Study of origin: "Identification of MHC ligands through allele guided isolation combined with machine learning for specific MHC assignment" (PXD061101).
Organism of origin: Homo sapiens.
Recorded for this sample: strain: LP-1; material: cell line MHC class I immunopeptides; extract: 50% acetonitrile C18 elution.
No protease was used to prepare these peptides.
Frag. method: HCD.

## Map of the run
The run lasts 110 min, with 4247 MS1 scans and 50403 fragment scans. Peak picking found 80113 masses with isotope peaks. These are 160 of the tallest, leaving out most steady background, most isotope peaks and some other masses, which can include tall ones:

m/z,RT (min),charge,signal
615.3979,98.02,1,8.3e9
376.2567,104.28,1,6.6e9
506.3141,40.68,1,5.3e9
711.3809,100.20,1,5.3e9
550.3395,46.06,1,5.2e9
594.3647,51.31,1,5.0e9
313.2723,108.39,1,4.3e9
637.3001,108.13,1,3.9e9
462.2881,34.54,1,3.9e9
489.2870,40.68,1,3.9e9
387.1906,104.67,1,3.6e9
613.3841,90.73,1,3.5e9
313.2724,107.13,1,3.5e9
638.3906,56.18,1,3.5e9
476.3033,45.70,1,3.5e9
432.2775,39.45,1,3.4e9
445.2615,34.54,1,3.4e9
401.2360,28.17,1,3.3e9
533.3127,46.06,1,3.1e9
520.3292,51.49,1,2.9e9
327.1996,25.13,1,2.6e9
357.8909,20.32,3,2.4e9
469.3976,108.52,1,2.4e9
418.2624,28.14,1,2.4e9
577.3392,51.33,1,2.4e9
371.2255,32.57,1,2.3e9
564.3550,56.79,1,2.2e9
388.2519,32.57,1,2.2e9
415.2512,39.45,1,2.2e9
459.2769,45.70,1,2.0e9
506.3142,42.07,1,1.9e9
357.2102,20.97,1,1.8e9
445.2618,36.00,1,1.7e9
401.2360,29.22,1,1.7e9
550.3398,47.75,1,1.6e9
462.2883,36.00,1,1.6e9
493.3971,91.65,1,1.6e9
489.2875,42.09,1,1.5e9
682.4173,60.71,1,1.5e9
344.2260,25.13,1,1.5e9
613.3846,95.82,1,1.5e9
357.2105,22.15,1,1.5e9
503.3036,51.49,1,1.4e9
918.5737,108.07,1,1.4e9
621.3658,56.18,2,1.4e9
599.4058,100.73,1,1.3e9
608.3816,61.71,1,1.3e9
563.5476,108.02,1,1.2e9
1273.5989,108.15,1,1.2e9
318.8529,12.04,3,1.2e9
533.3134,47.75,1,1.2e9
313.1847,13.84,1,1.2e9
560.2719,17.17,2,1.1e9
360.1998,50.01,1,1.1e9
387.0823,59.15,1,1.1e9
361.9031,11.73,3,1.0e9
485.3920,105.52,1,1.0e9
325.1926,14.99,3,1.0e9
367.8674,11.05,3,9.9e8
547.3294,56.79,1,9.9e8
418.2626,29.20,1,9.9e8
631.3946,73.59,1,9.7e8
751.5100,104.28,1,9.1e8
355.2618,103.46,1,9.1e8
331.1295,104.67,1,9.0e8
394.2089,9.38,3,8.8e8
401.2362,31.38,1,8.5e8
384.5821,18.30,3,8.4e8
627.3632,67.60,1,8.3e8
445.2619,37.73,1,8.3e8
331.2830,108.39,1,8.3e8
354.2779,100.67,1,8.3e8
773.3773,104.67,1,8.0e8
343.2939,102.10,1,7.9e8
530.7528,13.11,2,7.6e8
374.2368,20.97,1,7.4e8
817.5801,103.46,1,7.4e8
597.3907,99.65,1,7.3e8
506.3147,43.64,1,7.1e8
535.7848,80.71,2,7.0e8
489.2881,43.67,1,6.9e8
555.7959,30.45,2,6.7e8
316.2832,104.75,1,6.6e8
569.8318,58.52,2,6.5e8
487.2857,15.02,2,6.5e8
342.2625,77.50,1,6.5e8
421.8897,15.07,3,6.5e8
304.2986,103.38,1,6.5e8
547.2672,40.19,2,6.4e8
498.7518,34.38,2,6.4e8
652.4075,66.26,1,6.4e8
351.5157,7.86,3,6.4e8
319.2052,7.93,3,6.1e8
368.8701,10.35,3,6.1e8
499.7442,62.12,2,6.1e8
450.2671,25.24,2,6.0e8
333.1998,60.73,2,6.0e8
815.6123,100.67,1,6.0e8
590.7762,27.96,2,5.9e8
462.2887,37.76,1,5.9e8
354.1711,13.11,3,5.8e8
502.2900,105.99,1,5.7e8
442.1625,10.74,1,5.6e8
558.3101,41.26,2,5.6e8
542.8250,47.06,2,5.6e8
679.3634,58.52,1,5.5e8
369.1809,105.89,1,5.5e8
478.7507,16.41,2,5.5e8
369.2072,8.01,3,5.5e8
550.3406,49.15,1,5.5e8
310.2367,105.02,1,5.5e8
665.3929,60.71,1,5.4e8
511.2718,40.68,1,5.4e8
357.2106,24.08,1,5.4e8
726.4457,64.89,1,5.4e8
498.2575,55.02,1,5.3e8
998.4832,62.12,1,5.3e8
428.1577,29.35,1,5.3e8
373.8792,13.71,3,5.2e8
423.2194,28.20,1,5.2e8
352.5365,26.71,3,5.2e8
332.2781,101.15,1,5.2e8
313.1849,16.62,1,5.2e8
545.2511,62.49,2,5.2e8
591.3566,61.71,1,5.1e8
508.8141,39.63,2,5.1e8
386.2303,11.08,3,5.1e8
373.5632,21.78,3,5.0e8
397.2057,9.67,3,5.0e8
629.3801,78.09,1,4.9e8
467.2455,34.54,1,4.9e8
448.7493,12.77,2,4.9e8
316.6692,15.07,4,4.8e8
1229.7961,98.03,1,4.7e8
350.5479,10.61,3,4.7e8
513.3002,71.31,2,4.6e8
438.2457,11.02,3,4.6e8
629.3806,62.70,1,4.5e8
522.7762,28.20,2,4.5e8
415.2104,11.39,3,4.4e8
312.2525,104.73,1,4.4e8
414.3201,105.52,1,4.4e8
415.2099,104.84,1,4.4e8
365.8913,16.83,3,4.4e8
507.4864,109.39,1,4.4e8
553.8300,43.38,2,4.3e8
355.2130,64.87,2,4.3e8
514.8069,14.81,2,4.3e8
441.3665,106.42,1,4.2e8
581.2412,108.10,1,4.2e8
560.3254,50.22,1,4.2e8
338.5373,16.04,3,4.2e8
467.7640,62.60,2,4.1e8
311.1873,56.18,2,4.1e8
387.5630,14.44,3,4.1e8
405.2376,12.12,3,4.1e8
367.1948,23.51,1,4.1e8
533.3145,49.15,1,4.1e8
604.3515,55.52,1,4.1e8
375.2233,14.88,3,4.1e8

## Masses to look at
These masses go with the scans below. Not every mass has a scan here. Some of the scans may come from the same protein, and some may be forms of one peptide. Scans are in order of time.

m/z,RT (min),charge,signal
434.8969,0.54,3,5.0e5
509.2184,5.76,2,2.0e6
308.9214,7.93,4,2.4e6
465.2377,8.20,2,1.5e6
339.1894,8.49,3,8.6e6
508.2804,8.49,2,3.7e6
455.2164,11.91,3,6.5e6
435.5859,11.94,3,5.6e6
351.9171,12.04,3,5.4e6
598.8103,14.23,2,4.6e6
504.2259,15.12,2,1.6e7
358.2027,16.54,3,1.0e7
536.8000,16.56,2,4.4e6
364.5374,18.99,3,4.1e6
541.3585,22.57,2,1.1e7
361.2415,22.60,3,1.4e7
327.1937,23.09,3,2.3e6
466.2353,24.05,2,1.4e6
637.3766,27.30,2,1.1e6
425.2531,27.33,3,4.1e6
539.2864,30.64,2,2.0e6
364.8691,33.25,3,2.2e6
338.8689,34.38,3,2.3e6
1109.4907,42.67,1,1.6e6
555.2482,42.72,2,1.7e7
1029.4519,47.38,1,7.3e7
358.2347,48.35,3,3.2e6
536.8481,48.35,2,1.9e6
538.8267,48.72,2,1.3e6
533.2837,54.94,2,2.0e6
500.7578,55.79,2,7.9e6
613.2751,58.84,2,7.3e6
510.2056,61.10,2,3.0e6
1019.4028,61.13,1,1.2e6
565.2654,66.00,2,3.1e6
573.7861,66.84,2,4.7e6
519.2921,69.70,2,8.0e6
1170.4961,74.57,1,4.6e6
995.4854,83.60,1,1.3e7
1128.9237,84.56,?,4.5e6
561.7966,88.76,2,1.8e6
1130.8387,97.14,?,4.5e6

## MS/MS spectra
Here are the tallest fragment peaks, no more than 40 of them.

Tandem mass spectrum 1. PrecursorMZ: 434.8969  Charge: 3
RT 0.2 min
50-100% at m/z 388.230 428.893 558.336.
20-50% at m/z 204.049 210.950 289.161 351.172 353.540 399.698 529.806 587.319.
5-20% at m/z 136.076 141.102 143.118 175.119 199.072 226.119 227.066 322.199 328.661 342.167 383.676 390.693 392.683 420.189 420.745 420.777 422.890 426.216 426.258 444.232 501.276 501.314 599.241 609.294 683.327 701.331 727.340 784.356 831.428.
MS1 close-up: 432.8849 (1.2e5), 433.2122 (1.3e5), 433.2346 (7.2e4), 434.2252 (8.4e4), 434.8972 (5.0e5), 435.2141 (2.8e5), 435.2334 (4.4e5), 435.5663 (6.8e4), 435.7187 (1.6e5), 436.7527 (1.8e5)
Proposed sequence: EDTRDKGLVNR
Confidence: 99%
Protein: YLP motif-containing protein 1 (YLPM1, P49750)
Assigned peaks: 175.119 -> y1+ | 227.066 -> b2-H2O+ | 289.161 -> y2+ | 353.540 -> y9+++ | 388.230 -> y3+ | 392.683 -> b7-H2O++ | 428.893 -> precursor-H2O+++ | 501.276 -> internal-TRDK | 501.314 -> y4+ | 529.806 -> y9++ | 558.336 -> y5+ | 587.319 -> y10++ | 599.241 -> b5-H2O+ | 727.340 -> b6-H2O+ | 784.356 -> b7-H2O+

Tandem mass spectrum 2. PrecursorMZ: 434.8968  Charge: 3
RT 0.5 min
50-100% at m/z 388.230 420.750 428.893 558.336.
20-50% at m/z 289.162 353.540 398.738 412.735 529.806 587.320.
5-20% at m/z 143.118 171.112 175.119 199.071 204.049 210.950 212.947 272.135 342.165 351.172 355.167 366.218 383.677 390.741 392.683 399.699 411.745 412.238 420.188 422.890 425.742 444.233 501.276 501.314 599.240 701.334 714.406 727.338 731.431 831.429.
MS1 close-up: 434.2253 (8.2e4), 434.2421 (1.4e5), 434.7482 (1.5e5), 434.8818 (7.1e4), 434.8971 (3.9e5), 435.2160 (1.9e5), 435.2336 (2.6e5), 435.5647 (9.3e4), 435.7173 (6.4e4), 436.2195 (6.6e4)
The same precursor as scan 1 and at about the same time. The peaks in common include that scan's y1+, y2+, y3+, y4+, y5+, y9++, y9+++ and y10++.
Proposed sequence: EDTRDKGLVNR
Confidence: 99%
Protein: YLP motif-containing protein 1 (YLPM1, P49750)
Assigned peaks: 143.118 -> internal-GL-CO | 171.112 -> internal-GL | 175.119 -> y1+ | 272.135 -> y2-NH3+ | 289.162 -> y2+ | 353.540 -> y9+++ | 388.230 -> y3+ | 392.683 -> b7-H2O++ | 428.893 -> precursor-H2O+++ | 501.276 -> internal-TRDK | 501.314 -> y4+ | 529.806 -> y9++ | 558.336 -> y5+ | 587.320 -> y10++ | 599.240 -> b5-H2O+ | 727.338 -> b6-H2O+

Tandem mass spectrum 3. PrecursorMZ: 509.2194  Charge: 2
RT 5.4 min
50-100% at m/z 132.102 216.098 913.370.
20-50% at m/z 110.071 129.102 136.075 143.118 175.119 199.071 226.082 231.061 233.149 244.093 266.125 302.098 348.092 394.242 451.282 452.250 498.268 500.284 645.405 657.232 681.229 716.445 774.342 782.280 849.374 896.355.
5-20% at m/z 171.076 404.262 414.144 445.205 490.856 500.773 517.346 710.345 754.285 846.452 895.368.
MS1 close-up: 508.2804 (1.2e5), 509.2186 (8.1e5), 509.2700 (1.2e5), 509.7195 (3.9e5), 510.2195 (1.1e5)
Proposed sequence: NEM(ox)EHQTL
Confidence: 99%
Protein: N(6)-adenine-specific methyltransferase METTL4 (METTL4, Q8N3J2)
Assigned peaks: 110.071 -> imm(H) | 132.102 -> y1+ | 216.098 -> a2+ | 226.082 -> b2-H2O+ | 233.149 -> y2+ | 244.093 -> b2+ | 414.144 -> internal-M(ox)EH | 498.268 -> y4+ | 657.232 -> b5+ | 710.345 -> y6-CH4SO+ | 774.342 -> y6+

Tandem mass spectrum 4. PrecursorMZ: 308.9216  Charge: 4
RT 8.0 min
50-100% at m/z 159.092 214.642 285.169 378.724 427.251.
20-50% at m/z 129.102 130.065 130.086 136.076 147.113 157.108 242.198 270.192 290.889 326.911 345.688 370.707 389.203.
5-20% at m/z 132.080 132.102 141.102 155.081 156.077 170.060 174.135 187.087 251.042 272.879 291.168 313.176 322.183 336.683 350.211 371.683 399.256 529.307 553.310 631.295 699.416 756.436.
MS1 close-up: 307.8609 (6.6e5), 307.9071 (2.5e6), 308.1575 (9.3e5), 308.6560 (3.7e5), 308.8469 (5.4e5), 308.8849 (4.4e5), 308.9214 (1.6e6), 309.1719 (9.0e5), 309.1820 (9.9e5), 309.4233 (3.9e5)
Proposed sequence: RLWSHRSYK
Confidence: 99%
Protein: Stearoyl-CoA desaturase (SCD, O00767)
Assigned peaks: 129.102 -> y1-H2O+ | 130.086 -> y1-NH3+ | 136.076 -> imm(Y) | 147.113 -> y1+ | 159.092 -> imm(W) | 242.198 -> a2+ | 270.192 -> b2+ | 336.683 -> y5-H2O++ | 345.688 -> y5++ | 389.203 -> y6++ | 553.310 -> y4+

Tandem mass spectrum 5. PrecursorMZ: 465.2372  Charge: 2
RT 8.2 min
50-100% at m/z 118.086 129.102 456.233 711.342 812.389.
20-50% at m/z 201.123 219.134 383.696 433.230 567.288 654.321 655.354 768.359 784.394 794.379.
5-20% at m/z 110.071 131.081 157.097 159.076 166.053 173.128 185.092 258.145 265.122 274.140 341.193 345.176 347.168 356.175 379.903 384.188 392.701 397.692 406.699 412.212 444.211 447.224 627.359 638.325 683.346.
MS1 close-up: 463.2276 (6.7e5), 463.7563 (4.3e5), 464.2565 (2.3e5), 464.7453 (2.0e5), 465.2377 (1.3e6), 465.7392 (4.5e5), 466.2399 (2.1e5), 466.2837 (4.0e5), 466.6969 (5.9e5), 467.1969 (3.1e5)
Proposed sequence: SPRPESGTV
Confidence: 99%
Protein: Exonuclease 1 (EXO1, Q9UQ84)
Assigned peaks: 118.086 -> y1+ | 131.081 -> internal-GT-CO | 157.097 -> a2+ | 159.076 -> internal-GT | 185.092 -> b2+ | 201.123 -> y2-H2O+ | 219.134 -> y2+ | 258.145 -> y3-H2O+ | 341.193 -> b3+ | 345.176 -> y4-H2O+ | 347.168 -> b7-H2O++ | 356.175 -> b7++ | 397.692 -> b8-H2O++ | 406.699 -> b8++ | 456.233 -> precursor-H2O++ | 567.288 -> b5+ | 654.321 -> b6+ | 683.346 -> a7+ | 711.342 -> b7+ | 784.394 -> a8+ | 794.379 -> b8-H2O+ | 812.389 -> b8+

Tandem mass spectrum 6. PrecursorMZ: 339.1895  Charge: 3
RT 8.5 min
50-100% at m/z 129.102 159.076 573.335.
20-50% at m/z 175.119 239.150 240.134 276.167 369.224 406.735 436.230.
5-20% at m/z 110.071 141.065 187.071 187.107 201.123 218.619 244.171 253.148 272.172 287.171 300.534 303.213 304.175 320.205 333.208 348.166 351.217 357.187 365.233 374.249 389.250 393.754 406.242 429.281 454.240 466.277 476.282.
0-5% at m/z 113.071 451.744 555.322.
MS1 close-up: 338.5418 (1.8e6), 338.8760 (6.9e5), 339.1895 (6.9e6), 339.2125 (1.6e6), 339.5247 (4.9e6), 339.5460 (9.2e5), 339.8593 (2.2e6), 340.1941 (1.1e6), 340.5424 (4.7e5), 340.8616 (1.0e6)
Proposed sequence: DAQKPSLTR
Confidence: 99%
Protein: ATP-binding cassette sub-family C member 4 (ABCC4, O15439)
Assigned peaks: 159.076 -> a2+ | 175.119 -> y1+ | 187.071 -> b2+ | 201.123 -> internal-SL | 276.167 -> y2+ | 287.171 -> y5++ | 351.217 -> y6++ | 389.250 -> y3+ | 406.242 -> y7-H2O++ | 406.735 -> y7-NH3++ | 476.282 -> y4+ | 555.322 -> y5-H2O+ | 573.335 -> y5+

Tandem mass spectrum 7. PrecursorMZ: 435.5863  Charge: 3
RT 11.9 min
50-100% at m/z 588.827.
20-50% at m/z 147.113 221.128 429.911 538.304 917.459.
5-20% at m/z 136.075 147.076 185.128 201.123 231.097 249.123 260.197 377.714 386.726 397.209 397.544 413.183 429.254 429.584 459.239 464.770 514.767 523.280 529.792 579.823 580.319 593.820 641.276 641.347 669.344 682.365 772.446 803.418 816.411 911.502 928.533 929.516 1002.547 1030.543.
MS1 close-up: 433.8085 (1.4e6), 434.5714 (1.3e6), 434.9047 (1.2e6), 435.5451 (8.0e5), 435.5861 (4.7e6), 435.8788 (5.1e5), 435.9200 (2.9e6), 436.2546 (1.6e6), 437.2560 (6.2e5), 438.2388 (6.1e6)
Proposed sequence: KTFANRVNNLK
Confidence: 99%
Protein: Regulation of nuclear pre-mRNA domain-containing protein 2 (RPRD2, Q5VT52)
Assigned peaks: 147.113 -> y1+ | 221.128 -> internal-TF-CO | 249.123 -> internal-TF | 260.197 -> y2+ | 429.254 -> y7++ | 429.584 -> precursor-H2O+++ | 429.911 -> precursor-NH3+++ | 464.770 -> y8++ | 514.767 -> b9-NH3++ | 523.280 -> b9++ | 529.792 -> y9-NH3++ | 538.304 -> y9++ | 579.823 -> b10++ | 580.319 -> y10-NH3++ | 588.827 -> y10++ | 911.502 -> y8-NH3+ | 928.533 -> y8+

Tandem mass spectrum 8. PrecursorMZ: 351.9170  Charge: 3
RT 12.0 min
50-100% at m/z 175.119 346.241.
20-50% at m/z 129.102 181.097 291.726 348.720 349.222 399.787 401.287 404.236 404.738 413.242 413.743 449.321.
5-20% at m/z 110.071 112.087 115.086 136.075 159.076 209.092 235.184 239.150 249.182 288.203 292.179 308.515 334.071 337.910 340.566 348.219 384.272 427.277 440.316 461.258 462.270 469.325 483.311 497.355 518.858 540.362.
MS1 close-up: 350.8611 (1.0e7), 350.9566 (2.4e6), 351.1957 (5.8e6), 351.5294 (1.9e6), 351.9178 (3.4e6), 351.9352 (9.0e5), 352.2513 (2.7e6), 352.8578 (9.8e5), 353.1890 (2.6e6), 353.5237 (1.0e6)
Proposed sequence: VRKLIIRR
Confidence: 50%
Other possibilities: VRKLILRR, probability 50%
Protein: Sodium/potassium-transporting ATPase subunit alpha-1 (ATP1A1, P05023) (or a close relative)
Assigned peaks (first sequence): 112.087 -> imm(R-NH3) | 175.119 -> y1+ | 239.150 -> b2-NH3+ | 249.182 -> b4++ | 346.241 -> precursor-NH3+++ | 384.272 -> b3+ | 399.787 -> y6++ | 427.277 -> y3-NH3+ | 440.316 -> b7++ | 469.325 -> y7-NH3++ | 497.355 -> b4+ | 540.362 -> y4-NH3+

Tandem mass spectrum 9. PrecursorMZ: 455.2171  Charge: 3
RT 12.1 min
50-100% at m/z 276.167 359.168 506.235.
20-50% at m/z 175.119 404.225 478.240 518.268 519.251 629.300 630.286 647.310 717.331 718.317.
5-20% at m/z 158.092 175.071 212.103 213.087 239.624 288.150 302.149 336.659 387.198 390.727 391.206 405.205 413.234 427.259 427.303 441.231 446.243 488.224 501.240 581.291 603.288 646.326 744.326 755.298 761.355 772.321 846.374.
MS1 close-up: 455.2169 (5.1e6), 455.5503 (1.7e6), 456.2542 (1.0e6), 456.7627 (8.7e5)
Proposed sequence: not identified

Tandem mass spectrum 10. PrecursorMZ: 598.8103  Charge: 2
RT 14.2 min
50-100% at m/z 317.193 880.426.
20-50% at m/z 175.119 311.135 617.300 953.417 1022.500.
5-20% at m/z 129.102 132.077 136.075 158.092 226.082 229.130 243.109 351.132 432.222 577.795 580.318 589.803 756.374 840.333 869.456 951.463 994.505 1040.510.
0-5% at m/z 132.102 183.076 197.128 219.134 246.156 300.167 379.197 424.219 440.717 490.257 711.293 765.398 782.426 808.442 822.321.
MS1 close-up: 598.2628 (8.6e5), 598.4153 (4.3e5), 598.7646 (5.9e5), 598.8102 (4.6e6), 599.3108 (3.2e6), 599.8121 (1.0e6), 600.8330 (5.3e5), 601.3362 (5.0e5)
Proposed sequence: (pyro)-QAQLRGQDAAR
Confidence: 99%
Protein: Protein NCBP2AS2 (NCBP2AS2, Q69YL0)
Assigned peaks: 158.092 -> y1-NH3+ | 175.119 -> y1+ | 183.076 -> b2+ | 229.130 -> y2-NH3+ | 246.156 -> y2+ | 300.167 -> y3-NH3+ | 311.135 -> b3+ | 317.193 -> y3+ | 424.219 -> b4+ | 432.222 -> y4+ | 440.717 -> b8++ | 580.318 -> b5+ | 589.803 -> precursor-H2O++ | 617.300 -> y6+ | 756.374 -> y7-NH3+ | 765.398 -> b7+ | 869.456 -> y8-NH3+ | 880.426 -> b8+ | 951.463 -> b9+ | 994.505 -> a10+ | 1022.500 -> b10+

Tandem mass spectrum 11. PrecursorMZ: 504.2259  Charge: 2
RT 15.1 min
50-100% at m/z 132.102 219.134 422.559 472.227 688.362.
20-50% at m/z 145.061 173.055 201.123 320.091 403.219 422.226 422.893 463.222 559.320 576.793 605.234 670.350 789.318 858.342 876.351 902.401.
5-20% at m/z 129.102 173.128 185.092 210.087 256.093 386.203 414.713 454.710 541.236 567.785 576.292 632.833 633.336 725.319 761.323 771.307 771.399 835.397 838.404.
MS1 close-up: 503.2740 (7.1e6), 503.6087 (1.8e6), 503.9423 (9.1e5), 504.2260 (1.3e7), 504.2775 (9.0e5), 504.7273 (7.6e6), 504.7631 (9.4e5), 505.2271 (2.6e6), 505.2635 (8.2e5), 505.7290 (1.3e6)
Proposed sequence: DGM(ox)ERPSSL
Confidence: 99%
Protein: Regulation of nuclear pre-mRNA domain-containing protein 2 (RPRD2, Q5VT52)
Assigned peaks: 132.102 -> y1+ | 145.061 -> a2+ | 173.055 -> b2+ | 185.092 -> internal-PS | 201.123 -> y2-H2O+ | 219.134 -> y2+ | 256.093 -> b3-CH4SO+ | 320.091 -> b3+ | 403.219 -> y4+ | 472.227 -> precursor-CH4SO++ | 541.236 -> b5-CH4SO+ | 559.320 -> y5+ | 605.234 -> b5+ | 670.350 -> y6-H2O+ | 688.362 -> y6+ | 725.319 -> b7-CH4SO+ | 761.323 -> a7+ | 771.307 -> b7-H2O+ | 771.399 -> y7-CH4SO+ | 789.318 -> b7+ | 835.397 -> y7+ | 858.342 -> b8-H2O+ | 876.351 -> b8+

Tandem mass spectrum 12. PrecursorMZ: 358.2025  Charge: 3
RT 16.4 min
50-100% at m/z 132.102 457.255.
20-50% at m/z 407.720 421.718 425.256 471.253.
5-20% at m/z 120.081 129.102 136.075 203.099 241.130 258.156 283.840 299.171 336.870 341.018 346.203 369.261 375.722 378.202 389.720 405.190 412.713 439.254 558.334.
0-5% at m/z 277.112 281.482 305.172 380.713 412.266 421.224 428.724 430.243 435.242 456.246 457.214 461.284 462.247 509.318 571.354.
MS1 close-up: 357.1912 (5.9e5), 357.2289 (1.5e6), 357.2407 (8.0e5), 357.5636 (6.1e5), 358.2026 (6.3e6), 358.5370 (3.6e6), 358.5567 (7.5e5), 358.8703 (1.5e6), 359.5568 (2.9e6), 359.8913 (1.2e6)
Proposed sequence: TRM(ox)PPRSVL
Confidence: 99%
Protein: Integrator complex subunit 1 (INTS1, Q8N201)
Assigned peaks: 132.102 -> y1+ | 203.099 -> b3++ | 241.130 -> b2-NH3+ | 258.156 -> b2+ | 336.870 -> precursor-CH4SO+++ | 378.202 -> b6++ | 405.190 -> b3+ | 412.713 -> b7-H2O++ | 421.718 -> b7++ | 462.247 -> b8-H2O++ | 471.253 -> b8++ | 571.354 -> y5+

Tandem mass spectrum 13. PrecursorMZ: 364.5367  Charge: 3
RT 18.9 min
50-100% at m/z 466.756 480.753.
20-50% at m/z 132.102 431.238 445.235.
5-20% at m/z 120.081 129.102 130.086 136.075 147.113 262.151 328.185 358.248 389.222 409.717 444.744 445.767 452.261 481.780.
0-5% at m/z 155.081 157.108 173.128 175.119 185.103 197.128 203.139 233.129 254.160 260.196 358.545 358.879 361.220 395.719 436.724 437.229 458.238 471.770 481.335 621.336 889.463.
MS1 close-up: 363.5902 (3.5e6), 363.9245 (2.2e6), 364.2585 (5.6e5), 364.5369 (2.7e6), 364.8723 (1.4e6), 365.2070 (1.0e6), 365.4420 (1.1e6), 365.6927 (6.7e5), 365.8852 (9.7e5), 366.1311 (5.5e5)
Proposed sequence: RPSASRYAAL
Confidence: 99%
Protein: Palladin (PALLD, Q8WX93)
Assigned peaks: 132.102 -> y1+ | 136.075 -> imm(Y) | 203.139 -> y2+ | 254.160 -> b2+ | 328.185 -> b6++ | 409.717 -> b7++ | 436.724 -> b8-NH3++ | 437.229 -> b8-NH3++ isotope | 445.235 -> b8++ | 480.753 -> b9++ | 889.463 -> b8+

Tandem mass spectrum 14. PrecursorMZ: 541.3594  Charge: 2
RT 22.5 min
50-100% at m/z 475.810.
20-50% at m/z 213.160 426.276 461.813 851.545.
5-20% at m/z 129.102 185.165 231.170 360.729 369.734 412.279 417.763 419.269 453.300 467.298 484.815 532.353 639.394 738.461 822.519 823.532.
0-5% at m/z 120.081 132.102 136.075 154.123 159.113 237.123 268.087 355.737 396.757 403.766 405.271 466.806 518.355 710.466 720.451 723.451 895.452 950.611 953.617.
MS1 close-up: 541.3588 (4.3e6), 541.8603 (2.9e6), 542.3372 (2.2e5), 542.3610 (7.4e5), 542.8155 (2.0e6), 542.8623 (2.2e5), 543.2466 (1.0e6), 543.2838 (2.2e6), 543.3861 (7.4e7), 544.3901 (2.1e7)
Proposed sequence: KPREKVLVI
Confidence: 99%
Protein: eEF1A lysine and N-terminal methyltransferase (METTL13, Q8N6R0)
Assigned peaks: 132.102 -> y1+ | 213.160 -> y2-H2O+ | 231.170 -> y2+ | 360.729 -> b6-H2O++ | 369.734 -> b6++ | 417.763 -> b7-NH3++ | 426.276 -> b7++ | 466.806 -> b8-H2O++ | 467.298 -> b8-NH3++ | 475.810 -> b8++ | 532.353 -> precursor-H2O++ | 639.394 -> b5+ | 710.466 -> a6+ | 720.451 -> b6-H2O+ | 723.451 -> internal-PREKVL | 738.461 -> b6+ | 851.545 -> b7+ | 950.611 -> b8+ | 953.617 -> y8+

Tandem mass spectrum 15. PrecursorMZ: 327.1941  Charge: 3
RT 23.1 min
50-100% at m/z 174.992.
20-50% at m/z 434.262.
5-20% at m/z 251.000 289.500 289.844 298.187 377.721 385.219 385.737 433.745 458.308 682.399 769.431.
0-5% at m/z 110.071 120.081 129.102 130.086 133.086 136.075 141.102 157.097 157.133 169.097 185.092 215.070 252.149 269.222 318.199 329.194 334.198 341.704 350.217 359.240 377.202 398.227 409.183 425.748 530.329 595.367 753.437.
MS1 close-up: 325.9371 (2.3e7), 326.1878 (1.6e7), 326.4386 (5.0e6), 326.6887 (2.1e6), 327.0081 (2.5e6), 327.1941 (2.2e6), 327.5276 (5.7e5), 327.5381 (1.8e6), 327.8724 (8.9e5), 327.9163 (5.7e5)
Proposed sequence: LPSSHVARL
Confidence: 99%
Protein: Structural maintenance of chromosomes flexible hinge domain-containing protein 1 (SMCHD1, A6NHR9)
Assigned peaks: 110.071 -> imm(H) | 289.500 -> y8+++ | 298.187 -> y5++ | 341.704 -> y6++ | 359.240 -> y3+ | 385.219 -> y7++ | 433.745 -> y8++ | 458.308 -> y4+ | 595.367 -> y5+ | 682.399 -> y6+ | 769.431 -> y7+

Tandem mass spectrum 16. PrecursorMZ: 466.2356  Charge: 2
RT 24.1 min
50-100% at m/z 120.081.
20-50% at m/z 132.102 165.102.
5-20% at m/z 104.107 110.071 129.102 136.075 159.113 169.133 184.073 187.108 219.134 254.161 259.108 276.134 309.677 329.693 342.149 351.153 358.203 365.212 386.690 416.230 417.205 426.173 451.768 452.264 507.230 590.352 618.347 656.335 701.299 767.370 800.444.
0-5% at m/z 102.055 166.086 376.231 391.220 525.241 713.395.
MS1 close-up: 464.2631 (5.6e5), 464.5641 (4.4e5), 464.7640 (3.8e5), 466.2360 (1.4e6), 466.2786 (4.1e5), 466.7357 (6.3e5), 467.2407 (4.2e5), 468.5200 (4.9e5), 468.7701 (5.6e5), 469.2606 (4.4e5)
Proposed sequence: FQNSHSVL
Confidence: 90%
Protein: NPC intracellular cholesterol transporter 1 (NPC1, O15118)
Assigned peaks: 110.071 -> imm(H) | 120.081 -> imm(F) | 132.102 -> y1+ | 159.113 -> internal-SV-CO | 187.108 -> internal-SV | 259.108 -> b2-NH3+ | 276.134 -> b2+ | 342.149 -> b6-H2O++ | 351.153 -> b6++ | 426.173 -> internal-NSHS | 656.335 -> y6+ | 701.299 -> b6+ | 767.370 -> y7-NH3+

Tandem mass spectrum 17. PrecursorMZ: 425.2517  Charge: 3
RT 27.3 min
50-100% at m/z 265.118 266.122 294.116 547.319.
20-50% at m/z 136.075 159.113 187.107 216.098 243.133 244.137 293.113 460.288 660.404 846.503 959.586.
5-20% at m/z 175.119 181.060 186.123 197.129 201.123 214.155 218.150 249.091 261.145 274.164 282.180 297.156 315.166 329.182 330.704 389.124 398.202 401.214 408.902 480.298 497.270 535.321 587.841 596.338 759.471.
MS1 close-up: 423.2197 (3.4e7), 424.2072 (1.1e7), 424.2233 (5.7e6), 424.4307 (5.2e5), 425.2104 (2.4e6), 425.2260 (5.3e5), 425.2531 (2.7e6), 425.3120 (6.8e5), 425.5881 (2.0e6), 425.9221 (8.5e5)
Proposed sequence: VSQISVLSGGKAK
Confidence: 99%
Protein: Actin-related protein 2/3 complex subunit 1B (ARPC1B, O15143)
Assigned peaks: 159.113 -> a2+ | 186.123 -> internal-GK | 187.107 -> b2+ | 201.123 -> y2-NH3+ | 216.098 -> internal-SQ | 218.150 -> y2+ | 274.164 -> y6++ | 297.156 -> b3-H2O+ | 315.166 -> b3+ | 329.182 -> internal-SQI | 330.704 -> y7++ | 460.288 -> y5+ | 480.298 -> y10++ | 497.270 -> b5-H2O+ | 535.321 -> y11-H2O++ | 547.319 -> y6+ | 587.841 -> y12++ | 596.338 -> b6-H2O+ | 660.404 -> y7+ | 759.471 -> y8+ | 846.503 -> y9+ | 959.586 -> y10+

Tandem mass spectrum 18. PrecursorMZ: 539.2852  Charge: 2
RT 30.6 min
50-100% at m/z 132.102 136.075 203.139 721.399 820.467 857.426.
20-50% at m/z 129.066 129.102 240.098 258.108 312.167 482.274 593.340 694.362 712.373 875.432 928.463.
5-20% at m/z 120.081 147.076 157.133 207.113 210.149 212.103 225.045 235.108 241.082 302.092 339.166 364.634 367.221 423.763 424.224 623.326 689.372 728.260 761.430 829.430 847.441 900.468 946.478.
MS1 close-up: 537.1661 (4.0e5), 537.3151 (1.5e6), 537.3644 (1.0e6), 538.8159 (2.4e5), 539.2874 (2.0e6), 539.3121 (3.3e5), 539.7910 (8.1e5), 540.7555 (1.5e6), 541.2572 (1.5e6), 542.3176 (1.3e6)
Proposed sequence: EQVQRAYAL
Confidence: 99%
Protein: BTB/POZ domain-containing protein 7 (BTBD7, Q9P203)
Assigned peaks: 132.102 -> y1+ | 136.075 -> imm(Y) | 203.139 -> y2+ | 207.113 -> internal-AY-CO | 235.108 -> internal-AY | 240.098 -> b2-H2O+ | 241.082 -> b2-NH3+ | 258.108 -> b2+ | 312.167 -> b5-H2O++ | 339.166 -> b3-H2O+ | 593.340 -> y5+ | 623.326 -> b5-H2O+ | 694.362 -> b6-H2O+ | 712.373 -> b6+ | 721.399 -> y6+ | 820.467 -> y7+ | 847.441 -> a7+ | 857.426 -> b7-H2O+ | 875.432 -> b7+ | 928.463 -> b8-H2O+ | 946.478 -> b8+

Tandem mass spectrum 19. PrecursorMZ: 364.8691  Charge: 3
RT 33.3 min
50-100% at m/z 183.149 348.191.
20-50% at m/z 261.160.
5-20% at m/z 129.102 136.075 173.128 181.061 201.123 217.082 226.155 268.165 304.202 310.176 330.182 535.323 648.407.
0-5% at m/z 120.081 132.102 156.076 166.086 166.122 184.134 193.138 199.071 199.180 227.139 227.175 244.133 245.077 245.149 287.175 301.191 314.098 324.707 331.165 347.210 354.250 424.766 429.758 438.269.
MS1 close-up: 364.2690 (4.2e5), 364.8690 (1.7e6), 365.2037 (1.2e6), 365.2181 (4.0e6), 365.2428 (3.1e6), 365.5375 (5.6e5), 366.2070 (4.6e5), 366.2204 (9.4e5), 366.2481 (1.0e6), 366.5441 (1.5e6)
Proposed sequence: DESIIPKKY
Confidence: 99%
Protein: BTB/POZ domain-containing protein 7 (BTBD7, Q9P203)
Assigned peaks: 136.075 -> imm(Y) | 217.082 -> a2+ | 245.077 -> b2+ | 268.165 -> y4++ | 310.176 -> y2+ | 314.098 -> b3-H2O+ | 324.707 -> y5++ | 424.766 -> y7++ | 438.269 -> y3+ | 535.323 -> y4+ | 648.407 -> y5+

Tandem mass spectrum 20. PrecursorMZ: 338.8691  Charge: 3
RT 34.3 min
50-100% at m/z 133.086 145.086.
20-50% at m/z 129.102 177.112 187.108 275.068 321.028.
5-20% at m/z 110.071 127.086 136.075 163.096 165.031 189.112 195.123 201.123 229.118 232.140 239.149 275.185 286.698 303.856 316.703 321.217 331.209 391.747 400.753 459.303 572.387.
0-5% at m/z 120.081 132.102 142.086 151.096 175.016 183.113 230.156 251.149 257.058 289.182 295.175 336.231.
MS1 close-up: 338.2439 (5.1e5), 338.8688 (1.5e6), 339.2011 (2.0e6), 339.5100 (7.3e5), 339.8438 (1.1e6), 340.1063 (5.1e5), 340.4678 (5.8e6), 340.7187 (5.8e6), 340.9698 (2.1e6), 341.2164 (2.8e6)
Proposed sequence: DVEVLKVGR
Confidence: 99%
Protein: Integrator complex subunit 1 (INTS1, Q8N201)
Assigned peaks: 187.108 -> a2+ | 230.156 -> y4++ | 232.140 -> y2+ | 286.698 -> y5++ | 331.209 -> y3+ | 336.231 -> y6++ | 391.747 -> y7-H2O++ | 400.753 -> y7++ | 459.303 -> y4+ | 572.387 -> y5+

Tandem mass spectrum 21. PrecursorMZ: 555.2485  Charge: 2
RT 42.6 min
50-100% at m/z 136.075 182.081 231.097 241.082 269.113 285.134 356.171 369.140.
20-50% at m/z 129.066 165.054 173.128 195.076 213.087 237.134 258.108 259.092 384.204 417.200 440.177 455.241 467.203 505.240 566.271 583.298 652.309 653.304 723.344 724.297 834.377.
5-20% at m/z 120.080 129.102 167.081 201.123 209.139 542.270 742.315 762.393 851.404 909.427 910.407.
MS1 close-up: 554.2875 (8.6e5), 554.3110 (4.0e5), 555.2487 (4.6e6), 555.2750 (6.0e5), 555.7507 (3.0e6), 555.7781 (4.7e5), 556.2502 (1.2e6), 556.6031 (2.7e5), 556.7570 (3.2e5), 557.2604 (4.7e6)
Proposed sequence: EEQAFHVSY
Confidence: 99%
Protein: RISC-loading complex subunit TARBP2 (TARBP2, Q15633)
Assigned peaks: 120.080 -> imm(F) | 136.075 -> imm(Y) | 182.081 -> y1+ | 209.139 -> internal-HV-CO | 231.097 -> a2+ | 237.134 -> internal-HV | 241.082 -> b2-H2O+ | 258.108 -> internal-EQ | 259.092 -> b2+ | 269.113 -> y2+ | 285.134 -> internal-FH | 356.171 -> internal-AFH | 369.140 -> b3-H2O+ | 384.204 -> internal-FHV | 417.200 -> y7-H2O++ | 440.177 -> b4-H2O+ | 455.241 -> internal-AFHV | 505.240 -> y4+ | 652.309 -> y5+ | 723.344 -> y6+ | 724.297 -> b6-H2O+ | 742.315 -> b6+ | 834.377 -> y7-NH3+ | 851.404 -> y7+ | 910.407 -> b8-H2O+

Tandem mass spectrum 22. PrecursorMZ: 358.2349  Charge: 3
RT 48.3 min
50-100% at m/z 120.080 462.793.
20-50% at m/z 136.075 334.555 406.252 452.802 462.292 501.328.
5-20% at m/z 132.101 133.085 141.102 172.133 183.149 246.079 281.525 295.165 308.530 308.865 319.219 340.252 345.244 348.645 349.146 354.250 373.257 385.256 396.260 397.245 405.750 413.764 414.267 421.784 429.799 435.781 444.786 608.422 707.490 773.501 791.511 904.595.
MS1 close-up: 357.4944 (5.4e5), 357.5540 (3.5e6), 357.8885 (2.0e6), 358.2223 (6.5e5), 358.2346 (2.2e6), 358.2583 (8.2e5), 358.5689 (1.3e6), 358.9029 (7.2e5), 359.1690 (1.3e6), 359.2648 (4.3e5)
Proposed sequence: APLLRKVYL
Confidence: 99%
Protein: E3 ubiquitin-protein ligase RNF123 (RNF123, Q5XPI4)
Assigned peaks: 132.101 -> y1+ | 136.075 -> imm(Y) | 141.102 -> a2+ | 295.165 -> y2+ | 334.555 -> y8+++ | 396.260 -> y6++ | 452.802 -> y7++ | 462.292 -> b8-H2O++ | 501.328 -> y8++ | 608.422 -> internal-PLLRK | 707.490 -> internal-PLLRKV | 791.511 -> y6+ | 904.595 -> y7+

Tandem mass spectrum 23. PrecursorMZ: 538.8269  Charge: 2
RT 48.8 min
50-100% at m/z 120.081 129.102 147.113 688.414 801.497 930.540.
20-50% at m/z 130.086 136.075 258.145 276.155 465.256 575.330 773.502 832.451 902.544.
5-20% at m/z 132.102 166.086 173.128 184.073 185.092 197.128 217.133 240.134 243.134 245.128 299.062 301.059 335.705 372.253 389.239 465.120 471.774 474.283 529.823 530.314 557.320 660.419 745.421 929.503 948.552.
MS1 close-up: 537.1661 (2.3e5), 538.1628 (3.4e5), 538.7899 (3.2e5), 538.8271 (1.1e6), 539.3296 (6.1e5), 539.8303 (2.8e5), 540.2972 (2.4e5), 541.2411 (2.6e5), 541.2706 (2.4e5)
Proposed sequence: RVAFTLLEK
Confidence: 99%
Protein: Synaptobrevin homolog YKT6 (YKT6, O15498)
Assigned peaks: 120.081 -> imm(F) | 129.102 -> y1-H2O+ | 130.086 -> y1-NH3+ | 147.113 -> y1+ | 243.134 -> internal-LE | 258.145 -> y2-H2O+ | 276.155 -> y2+ | 335.705 -> b6-H2O++ | 389.239 -> y3+ | 474.283 -> b4+ | 529.823 -> precursor-H2O++ | 530.314 -> precursor-NH3++ | 557.320 -> b5-H2O+ | 575.330 -> b5+ | 660.419 -> a6+ | 688.414 -> b6+ | 773.502 -> a7+ | 801.497 -> b7+ | 902.544 -> a8+ | 930.540 -> b8+

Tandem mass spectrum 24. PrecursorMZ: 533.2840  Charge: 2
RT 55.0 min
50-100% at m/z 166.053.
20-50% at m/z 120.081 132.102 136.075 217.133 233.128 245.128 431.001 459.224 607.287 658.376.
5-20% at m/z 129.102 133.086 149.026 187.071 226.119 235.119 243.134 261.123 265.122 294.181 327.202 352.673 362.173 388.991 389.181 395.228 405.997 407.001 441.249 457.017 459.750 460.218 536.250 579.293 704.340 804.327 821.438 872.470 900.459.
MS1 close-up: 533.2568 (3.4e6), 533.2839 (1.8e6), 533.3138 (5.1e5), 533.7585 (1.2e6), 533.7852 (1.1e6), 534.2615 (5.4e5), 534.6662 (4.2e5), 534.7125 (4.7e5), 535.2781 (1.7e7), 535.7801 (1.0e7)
Proposed sequence: FPYPTKAEL
Confidence: 99%
Protein: Zinc fingers and homeoboxes protein 3 (ZHX3, Q9H4I2)
Assigned peaks: 120.081 -> imm(F) | 132.102 -> y1+ | 136.075 -> imm(Y) | 217.133 -> a2+ | 243.134 -> y2-H2O+ | 245.128 -> b2+ | 327.202 -> internal-PTK | 362.173 -> internal-YPT | 459.224 -> b8-NH3++ | 459.750 -> y8++ | 658.376 -> y6+ | 821.438 -> y7+

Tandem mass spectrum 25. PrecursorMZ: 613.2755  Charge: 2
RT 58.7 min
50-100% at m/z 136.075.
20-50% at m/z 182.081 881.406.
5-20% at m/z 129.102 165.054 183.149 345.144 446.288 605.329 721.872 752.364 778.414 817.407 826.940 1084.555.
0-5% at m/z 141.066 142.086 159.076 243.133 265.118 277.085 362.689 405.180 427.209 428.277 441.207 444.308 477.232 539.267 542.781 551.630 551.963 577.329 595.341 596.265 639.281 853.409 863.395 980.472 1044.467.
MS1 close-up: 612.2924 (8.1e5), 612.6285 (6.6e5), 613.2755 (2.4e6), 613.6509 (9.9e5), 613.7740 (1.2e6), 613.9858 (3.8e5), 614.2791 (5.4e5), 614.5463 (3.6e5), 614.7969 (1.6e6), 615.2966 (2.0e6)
Proposed sequence: M(ox)EKSFLEYY
Confidence: 99%
Protein: Ubiquitin-conjugating enzyme E2 Z (UBE2Z, Q9H832)
Assigned peaks: 136.075 -> imm(Y) | 182.081 -> y1+ | 243.133 -> internal-LE | 277.085 -> b2+ | 345.144 -> y2+ | 405.180 -> b3+ | 441.207 -> b7++ | 477.232 -> internal-SFLE | 639.281 -> b5+ | 752.364 -> b6+ | 817.407 -> b7-CH4SO+ | 853.409 -> a7+ | 863.395 -> b7-H2O+ | 881.406 -> b7+ | 980.472 -> b8-CH4SO+ | 1044.467 -> b8+

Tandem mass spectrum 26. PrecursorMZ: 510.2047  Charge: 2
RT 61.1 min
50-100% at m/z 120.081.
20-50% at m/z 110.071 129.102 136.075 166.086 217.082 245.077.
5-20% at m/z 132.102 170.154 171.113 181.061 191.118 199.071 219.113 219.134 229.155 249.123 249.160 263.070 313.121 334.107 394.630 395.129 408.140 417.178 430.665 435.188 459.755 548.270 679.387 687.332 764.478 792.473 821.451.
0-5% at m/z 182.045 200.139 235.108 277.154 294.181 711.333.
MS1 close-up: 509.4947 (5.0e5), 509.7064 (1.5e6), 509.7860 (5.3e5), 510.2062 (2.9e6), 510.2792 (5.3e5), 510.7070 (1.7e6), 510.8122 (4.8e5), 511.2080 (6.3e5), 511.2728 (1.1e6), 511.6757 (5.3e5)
Proposed sequence: DEYIADM(ox)F
Confidence: 98%
Protein: Reticulocalbin-1 (RCN1, Q15293)
Assigned peaks: 120.081 -> imm(F) | 136.075 -> imm(Y) | 166.086 -> y1+ | 217.082 -> a2+ | 245.077 -> b2+ | 249.123 -> y2-CH4SO+ | 249.160 -> internal-YI-CO | 263.070 -> internal-DM(ox) | 277.154 -> internal-YI | 313.121 -> y2+ | 334.107 -> internal-ADM(ox) | 408.140 -> b3+ | 435.188 -> y4-CH4SO+ | 548.270 -> y5-CH4SO+ | 711.333 -> y6-CH4SO+

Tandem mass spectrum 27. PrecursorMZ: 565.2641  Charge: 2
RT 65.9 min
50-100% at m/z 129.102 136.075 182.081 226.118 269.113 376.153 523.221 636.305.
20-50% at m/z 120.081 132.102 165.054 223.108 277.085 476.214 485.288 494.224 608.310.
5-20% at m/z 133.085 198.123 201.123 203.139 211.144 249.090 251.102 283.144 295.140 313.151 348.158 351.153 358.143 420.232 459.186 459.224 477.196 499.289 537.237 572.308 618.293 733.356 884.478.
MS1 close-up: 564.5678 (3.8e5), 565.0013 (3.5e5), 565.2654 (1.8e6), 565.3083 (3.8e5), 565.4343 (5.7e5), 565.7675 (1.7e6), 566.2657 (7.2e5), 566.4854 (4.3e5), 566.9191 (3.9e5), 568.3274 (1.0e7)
Proposed sequence: M(ox)EVFLPQSY
Confidence: 99%
Protein: Centrosomal protein of 120 kDa (CEP120, Q8N960)
Assigned peaks: 120.081 -> imm(F) | 136.075 -> imm(Y) | 182.081 -> y1+ | 198.123 -> internal-PQ-CO | 211.144 -> internal-LP | 226.118 -> internal-PQ | 249.090 -> a2+ | 251.102 -> y2-H2O+ | 269.113 -> y2+ | 277.085 -> b2+ | 295.140 -> internal-PQS-H2O | 313.151 -> internal-PQS | 348.158 -> a3+ | 358.143 -> b3-H2O+ | 376.153 -> b3+ | 459.224 -> b4-CH4SO+ | 476.214 -> y4-H2O+ | 477.196 -> y4-NH3+ | 494.224 -> y4+ | 523.221 -> b4+ | 572.308 -> b5-CH4SO+ | 608.310 -> a5+ | 618.293 -> b5-H2O+ | 636.305 -> b5+ | 733.356 -> b6+

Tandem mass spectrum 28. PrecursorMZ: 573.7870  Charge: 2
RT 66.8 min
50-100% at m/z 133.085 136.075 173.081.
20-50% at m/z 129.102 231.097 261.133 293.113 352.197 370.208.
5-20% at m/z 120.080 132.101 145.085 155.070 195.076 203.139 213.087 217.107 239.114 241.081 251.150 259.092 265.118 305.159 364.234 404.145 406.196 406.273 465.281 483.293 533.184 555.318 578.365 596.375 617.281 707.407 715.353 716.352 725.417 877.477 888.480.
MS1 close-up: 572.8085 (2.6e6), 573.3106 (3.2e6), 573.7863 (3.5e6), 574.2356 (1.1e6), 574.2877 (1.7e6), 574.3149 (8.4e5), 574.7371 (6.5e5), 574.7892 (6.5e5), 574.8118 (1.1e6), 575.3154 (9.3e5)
Proposed sequence: EEYELLHTL
Confidence: 99%
Protein: Phospholipid-transporting ATPase IG (ATP11C, Q8NB49)
Assigned peaks: 132.101 -> y1+ | 136.075 -> imm(Y) | 231.097 -> a2+ | 239.114 -> internal-HT | 241.081 -> b2-H2O+ | 251.150 -> internal-LH | 259.092 -> b2+ | 265.118 -> internal-EY-CO | 293.113 -> internal-EY | 352.197 -> y3-H2O+ | 364.234 -> internal-LLH | 370.208 -> y3+ | 404.145 -> b3-H2O+ | 406.196 -> internal-YEL | 465.281 -> y4-H2O+ | 483.293 -> y4+ | 533.184 -> b4-H2O+ | 578.365 -> y5-H2O+ | 596.375 -> y5+ | 707.407 -> y6-H2O+ | 725.417 -> y6+ | 888.480 -> y7+

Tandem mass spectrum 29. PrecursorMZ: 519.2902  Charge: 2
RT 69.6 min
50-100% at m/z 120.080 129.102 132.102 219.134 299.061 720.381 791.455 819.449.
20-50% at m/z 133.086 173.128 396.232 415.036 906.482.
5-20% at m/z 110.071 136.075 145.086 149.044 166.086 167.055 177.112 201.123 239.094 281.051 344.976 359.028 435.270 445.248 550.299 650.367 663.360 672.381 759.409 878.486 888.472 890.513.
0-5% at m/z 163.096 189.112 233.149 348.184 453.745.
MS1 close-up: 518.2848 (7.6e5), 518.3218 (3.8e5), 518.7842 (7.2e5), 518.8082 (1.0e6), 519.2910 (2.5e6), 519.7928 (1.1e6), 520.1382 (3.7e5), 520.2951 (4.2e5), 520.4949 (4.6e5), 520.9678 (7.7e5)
Proposed sequence: FPRVYGVSL
Confidence: 90%
Protein: Bargin (BARGIN, Q6ZT62) (or a close relative)
Assigned peaks: 120.080 -> imm(F) | 132.102 -> y1+ | 136.075 -> imm(Y) | 201.123 -> y2-H2O+ | 219.134 -> y2+ | 453.745 -> b8++ | 663.360 -> b5+ | 672.381 -> internal-PRVYGV | 720.381 -> b6+ | 791.455 -> a7+ | 819.449 -> b7+ | 878.486 -> a8+ | 888.472 -> b8-H2O+ | 890.513 -> y8+ | 906.482 -> b8+

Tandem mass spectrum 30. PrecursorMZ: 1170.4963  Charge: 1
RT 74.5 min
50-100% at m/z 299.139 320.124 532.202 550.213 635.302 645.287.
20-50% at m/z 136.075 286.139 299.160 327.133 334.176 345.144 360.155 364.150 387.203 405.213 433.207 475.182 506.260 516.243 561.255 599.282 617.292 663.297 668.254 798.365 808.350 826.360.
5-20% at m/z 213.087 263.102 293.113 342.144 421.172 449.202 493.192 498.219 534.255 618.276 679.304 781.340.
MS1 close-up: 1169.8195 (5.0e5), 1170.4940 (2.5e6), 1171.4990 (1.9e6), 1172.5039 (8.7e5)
Proposed sequence: ETFDGIYYY
Confidence: 50%
Other possibilities: ETFDGLYYY, probability 50%
Protein: Otogelin-like protein (OTOGL, Q3ZCN5) (or a close relative)
Assigned peaks (first sequence): 136.075 -> imm(Y) | 286.139 -> internal-DGI | 320.124 -> internal-FDG | 327.133 -> y2-H2O+ | 334.176 -> internal-GIY | 345.144 -> y2+ | 364.150 -> internal-TFD | 421.172 -> internal-TFDG | 433.207 -> internal-FDGI | 449.202 -> internal-DGIY | 475.182 -> b4-H2O+ | 493.192 -> b4+ | 532.202 -> b5-H2O+ | 550.213 -> b5+ | 635.302 -> a6+ | 645.287 -> b6-H2O+ | 663.297 -> b6+ | 798.365 -> a7+ | 808.350 -> b7-H2O+ | 826.360 -> b7+

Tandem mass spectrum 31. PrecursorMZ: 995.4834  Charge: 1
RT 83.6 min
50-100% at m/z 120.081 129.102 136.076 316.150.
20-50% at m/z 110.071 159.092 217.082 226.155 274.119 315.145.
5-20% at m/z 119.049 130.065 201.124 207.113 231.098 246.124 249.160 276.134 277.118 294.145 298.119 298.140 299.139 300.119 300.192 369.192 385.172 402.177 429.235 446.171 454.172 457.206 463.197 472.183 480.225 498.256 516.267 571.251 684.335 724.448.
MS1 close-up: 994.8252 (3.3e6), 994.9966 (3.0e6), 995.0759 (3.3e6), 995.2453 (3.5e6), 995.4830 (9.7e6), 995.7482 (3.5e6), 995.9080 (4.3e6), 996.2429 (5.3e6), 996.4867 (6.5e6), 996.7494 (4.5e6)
Proposed sequence: SEVLSWQF
Confidence: 99%
Protein: Signal transducer and activator of transcription 1-alpha/beta (STAT1, P42224)
Assigned peaks: 120.081 -> imm(F) | 159.092 -> imm(W) | 217.082 -> b2+ | 276.134 -> y2-H2O+ | 294.145 -> y2+ | 300.192 -> internal-VLS | 316.150 -> b3+ | 402.177 -> internal-SWQ | 429.235 -> b4+ | 480.225 -> y3+ | 498.256 -> b5-H2O+ | 516.267 -> b5+ | 684.335 -> b6-H2O+

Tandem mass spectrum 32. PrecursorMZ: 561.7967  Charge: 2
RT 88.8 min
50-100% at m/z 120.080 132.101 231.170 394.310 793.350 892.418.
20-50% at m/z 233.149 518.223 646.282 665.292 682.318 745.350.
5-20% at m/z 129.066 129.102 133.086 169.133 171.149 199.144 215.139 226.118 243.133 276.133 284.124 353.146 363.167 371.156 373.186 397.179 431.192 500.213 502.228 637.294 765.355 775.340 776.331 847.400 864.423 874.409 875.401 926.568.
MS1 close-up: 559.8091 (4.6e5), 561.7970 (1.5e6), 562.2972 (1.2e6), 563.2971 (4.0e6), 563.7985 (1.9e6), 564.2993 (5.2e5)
Proposed sequence: FPDASFQVVL
Confidence: 99%
Protein: eEF1A lysine and N-terminal methyltransferase (METTL13, Q8N6R0)
Assigned peaks: 120.080 -> imm(F) | 132.101 -> y1+ | 171.149 -> internal-VV-CO | 199.144 -> internal-VV | 231.170 -> y2+ | 276.133 -> internal-FQ | 284.124 -> internal-PDA | 363.167 -> internal-SFQ | 371.156 -> internal-PDAS | 431.192 -> b4+ | 500.213 -> b5-H2O+ | 518.223 -> b5+ | 637.294 -> a6+ | 646.282 -> internal-PDASFQ | 665.292 -> b6+ | 765.355 -> a7+ | 775.340 -> b7-H2O+ | 793.350 -> b7+ | 864.423 -> a8+ | 874.409 -> b8-H2O+ | 892.418 -> b8+

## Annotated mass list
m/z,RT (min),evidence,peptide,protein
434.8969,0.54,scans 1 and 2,EDTRDKGLVNR,YLPM1
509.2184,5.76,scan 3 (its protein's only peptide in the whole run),NEM(ox)EHQTL,METTL4 (rests on one peptide)
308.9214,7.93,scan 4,RLWSHRSYK,SCD
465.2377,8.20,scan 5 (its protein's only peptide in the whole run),SPRPESGTV,EXO1 (rests on one peptide)
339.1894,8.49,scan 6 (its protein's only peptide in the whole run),DAQKPSLTR,ABCC4 (rests on one peptide)
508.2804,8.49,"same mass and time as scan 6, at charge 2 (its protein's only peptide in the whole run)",DAQKPSLTR,ABCC4 (rests on one peptide)
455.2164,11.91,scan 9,unknown,-
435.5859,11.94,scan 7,KTFANRVNNLK,RPRD2
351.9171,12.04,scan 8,VRKLIIRR (I or L uncertain),ATP1A1 (or a close relative)
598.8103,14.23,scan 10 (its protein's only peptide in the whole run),(pyro)-QAQLRGQDAAR,NCBP2AS2 (rests on one peptide)
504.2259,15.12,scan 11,DGM(ox)ERPSSL,RPRD2
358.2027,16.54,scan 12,TRM(ox)PPRSVL,INTS1
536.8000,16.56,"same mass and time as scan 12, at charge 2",TRM(ox)PPRSVL,INTS1
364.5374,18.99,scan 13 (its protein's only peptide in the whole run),RPSASRYAAL,PALLD (rests on one peptide)
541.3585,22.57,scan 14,KPREKVLVI,METTL13
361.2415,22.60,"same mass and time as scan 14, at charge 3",KPREKVLVI,METTL13
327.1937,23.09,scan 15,LPSSHVARL,SMCHD1
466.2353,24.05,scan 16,FQNSHSVL,NPC1
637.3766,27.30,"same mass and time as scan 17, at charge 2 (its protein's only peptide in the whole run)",VSQISVLSGGKAK,ARPC1B (rests on one peptide)
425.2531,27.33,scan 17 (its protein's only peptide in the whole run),VSQISVLSGGKAK,ARPC1B (rests on one peptide)
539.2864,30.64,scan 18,EQVQRAYAL,BTBD7
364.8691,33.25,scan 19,DESIIPKKY,BTBD7
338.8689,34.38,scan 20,DVEVLKVGR,INTS1
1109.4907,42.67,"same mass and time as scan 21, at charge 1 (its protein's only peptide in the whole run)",EEQAFHVSY,TARBP2 (rests on one peptide)
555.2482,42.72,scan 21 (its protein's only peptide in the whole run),EEQAFHVSY,TARBP2 (rests on one peptide)
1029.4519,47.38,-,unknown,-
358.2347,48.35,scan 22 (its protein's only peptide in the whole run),APLLRKVYL,RNF123 (rests on one peptide)
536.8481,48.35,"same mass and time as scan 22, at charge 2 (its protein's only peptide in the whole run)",APLLRKVYL,RNF123 (rests on one peptide)
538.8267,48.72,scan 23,RVAFTLLEK,YKT6
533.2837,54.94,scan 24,FPYPTKAEL,ZHX3
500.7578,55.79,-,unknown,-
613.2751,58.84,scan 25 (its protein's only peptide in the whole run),M(ox)EKSFLEYY,UBE2Z (rests on one peptide)
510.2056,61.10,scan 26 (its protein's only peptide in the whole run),DEYIADM(ox)F,RCN1 (rests on one peptide)
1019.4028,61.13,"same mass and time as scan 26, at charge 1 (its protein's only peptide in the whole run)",DEYIADM(ox)F,RCN1 (rests on one peptide)
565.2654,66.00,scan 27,M(ox)EVFLPQSY,CEP120
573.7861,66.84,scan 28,EEYELLHTL,ATP11C
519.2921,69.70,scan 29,FPRVYGVSL,BARGIN (or a close relative)
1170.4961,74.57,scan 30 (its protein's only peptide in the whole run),ETFDGIYYY (I or L uncertain),OTOGL (or a close relative) (rests on one peptide)
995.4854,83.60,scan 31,SEVLSWQF,STAT1
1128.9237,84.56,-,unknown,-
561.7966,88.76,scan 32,FPDASFQVVL,METTL13
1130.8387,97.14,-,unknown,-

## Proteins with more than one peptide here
- Scans 7 and 11: 2 peptides of Regulation of nuclear pre-mRNA domain-containing protein 2 (RPRD2, Q5VT52). These scans cover residues 293-303 and 805-813 of its 1461 residues.
- Scans 12 and 20: 2 peptides of Integrator complex subunit 1 (INTS1, Q8N201). These scans cover residues 259-267 and 690-698 of its 2190 residues.
- Scans 14 and 32: 2 peptides of eEF1A lysine and N-terminal methyltransferase (METTL13, Q8N6R0). These scans cover residues 47-55 and 110-119 of its 699 residues.
- Scans 18 and 19: 2 peptides of BTB/POZ domain-containing protein 7 (BTBD7, Q9P203). These scans cover residues 316-324 and 668-676 of its 1132 residues.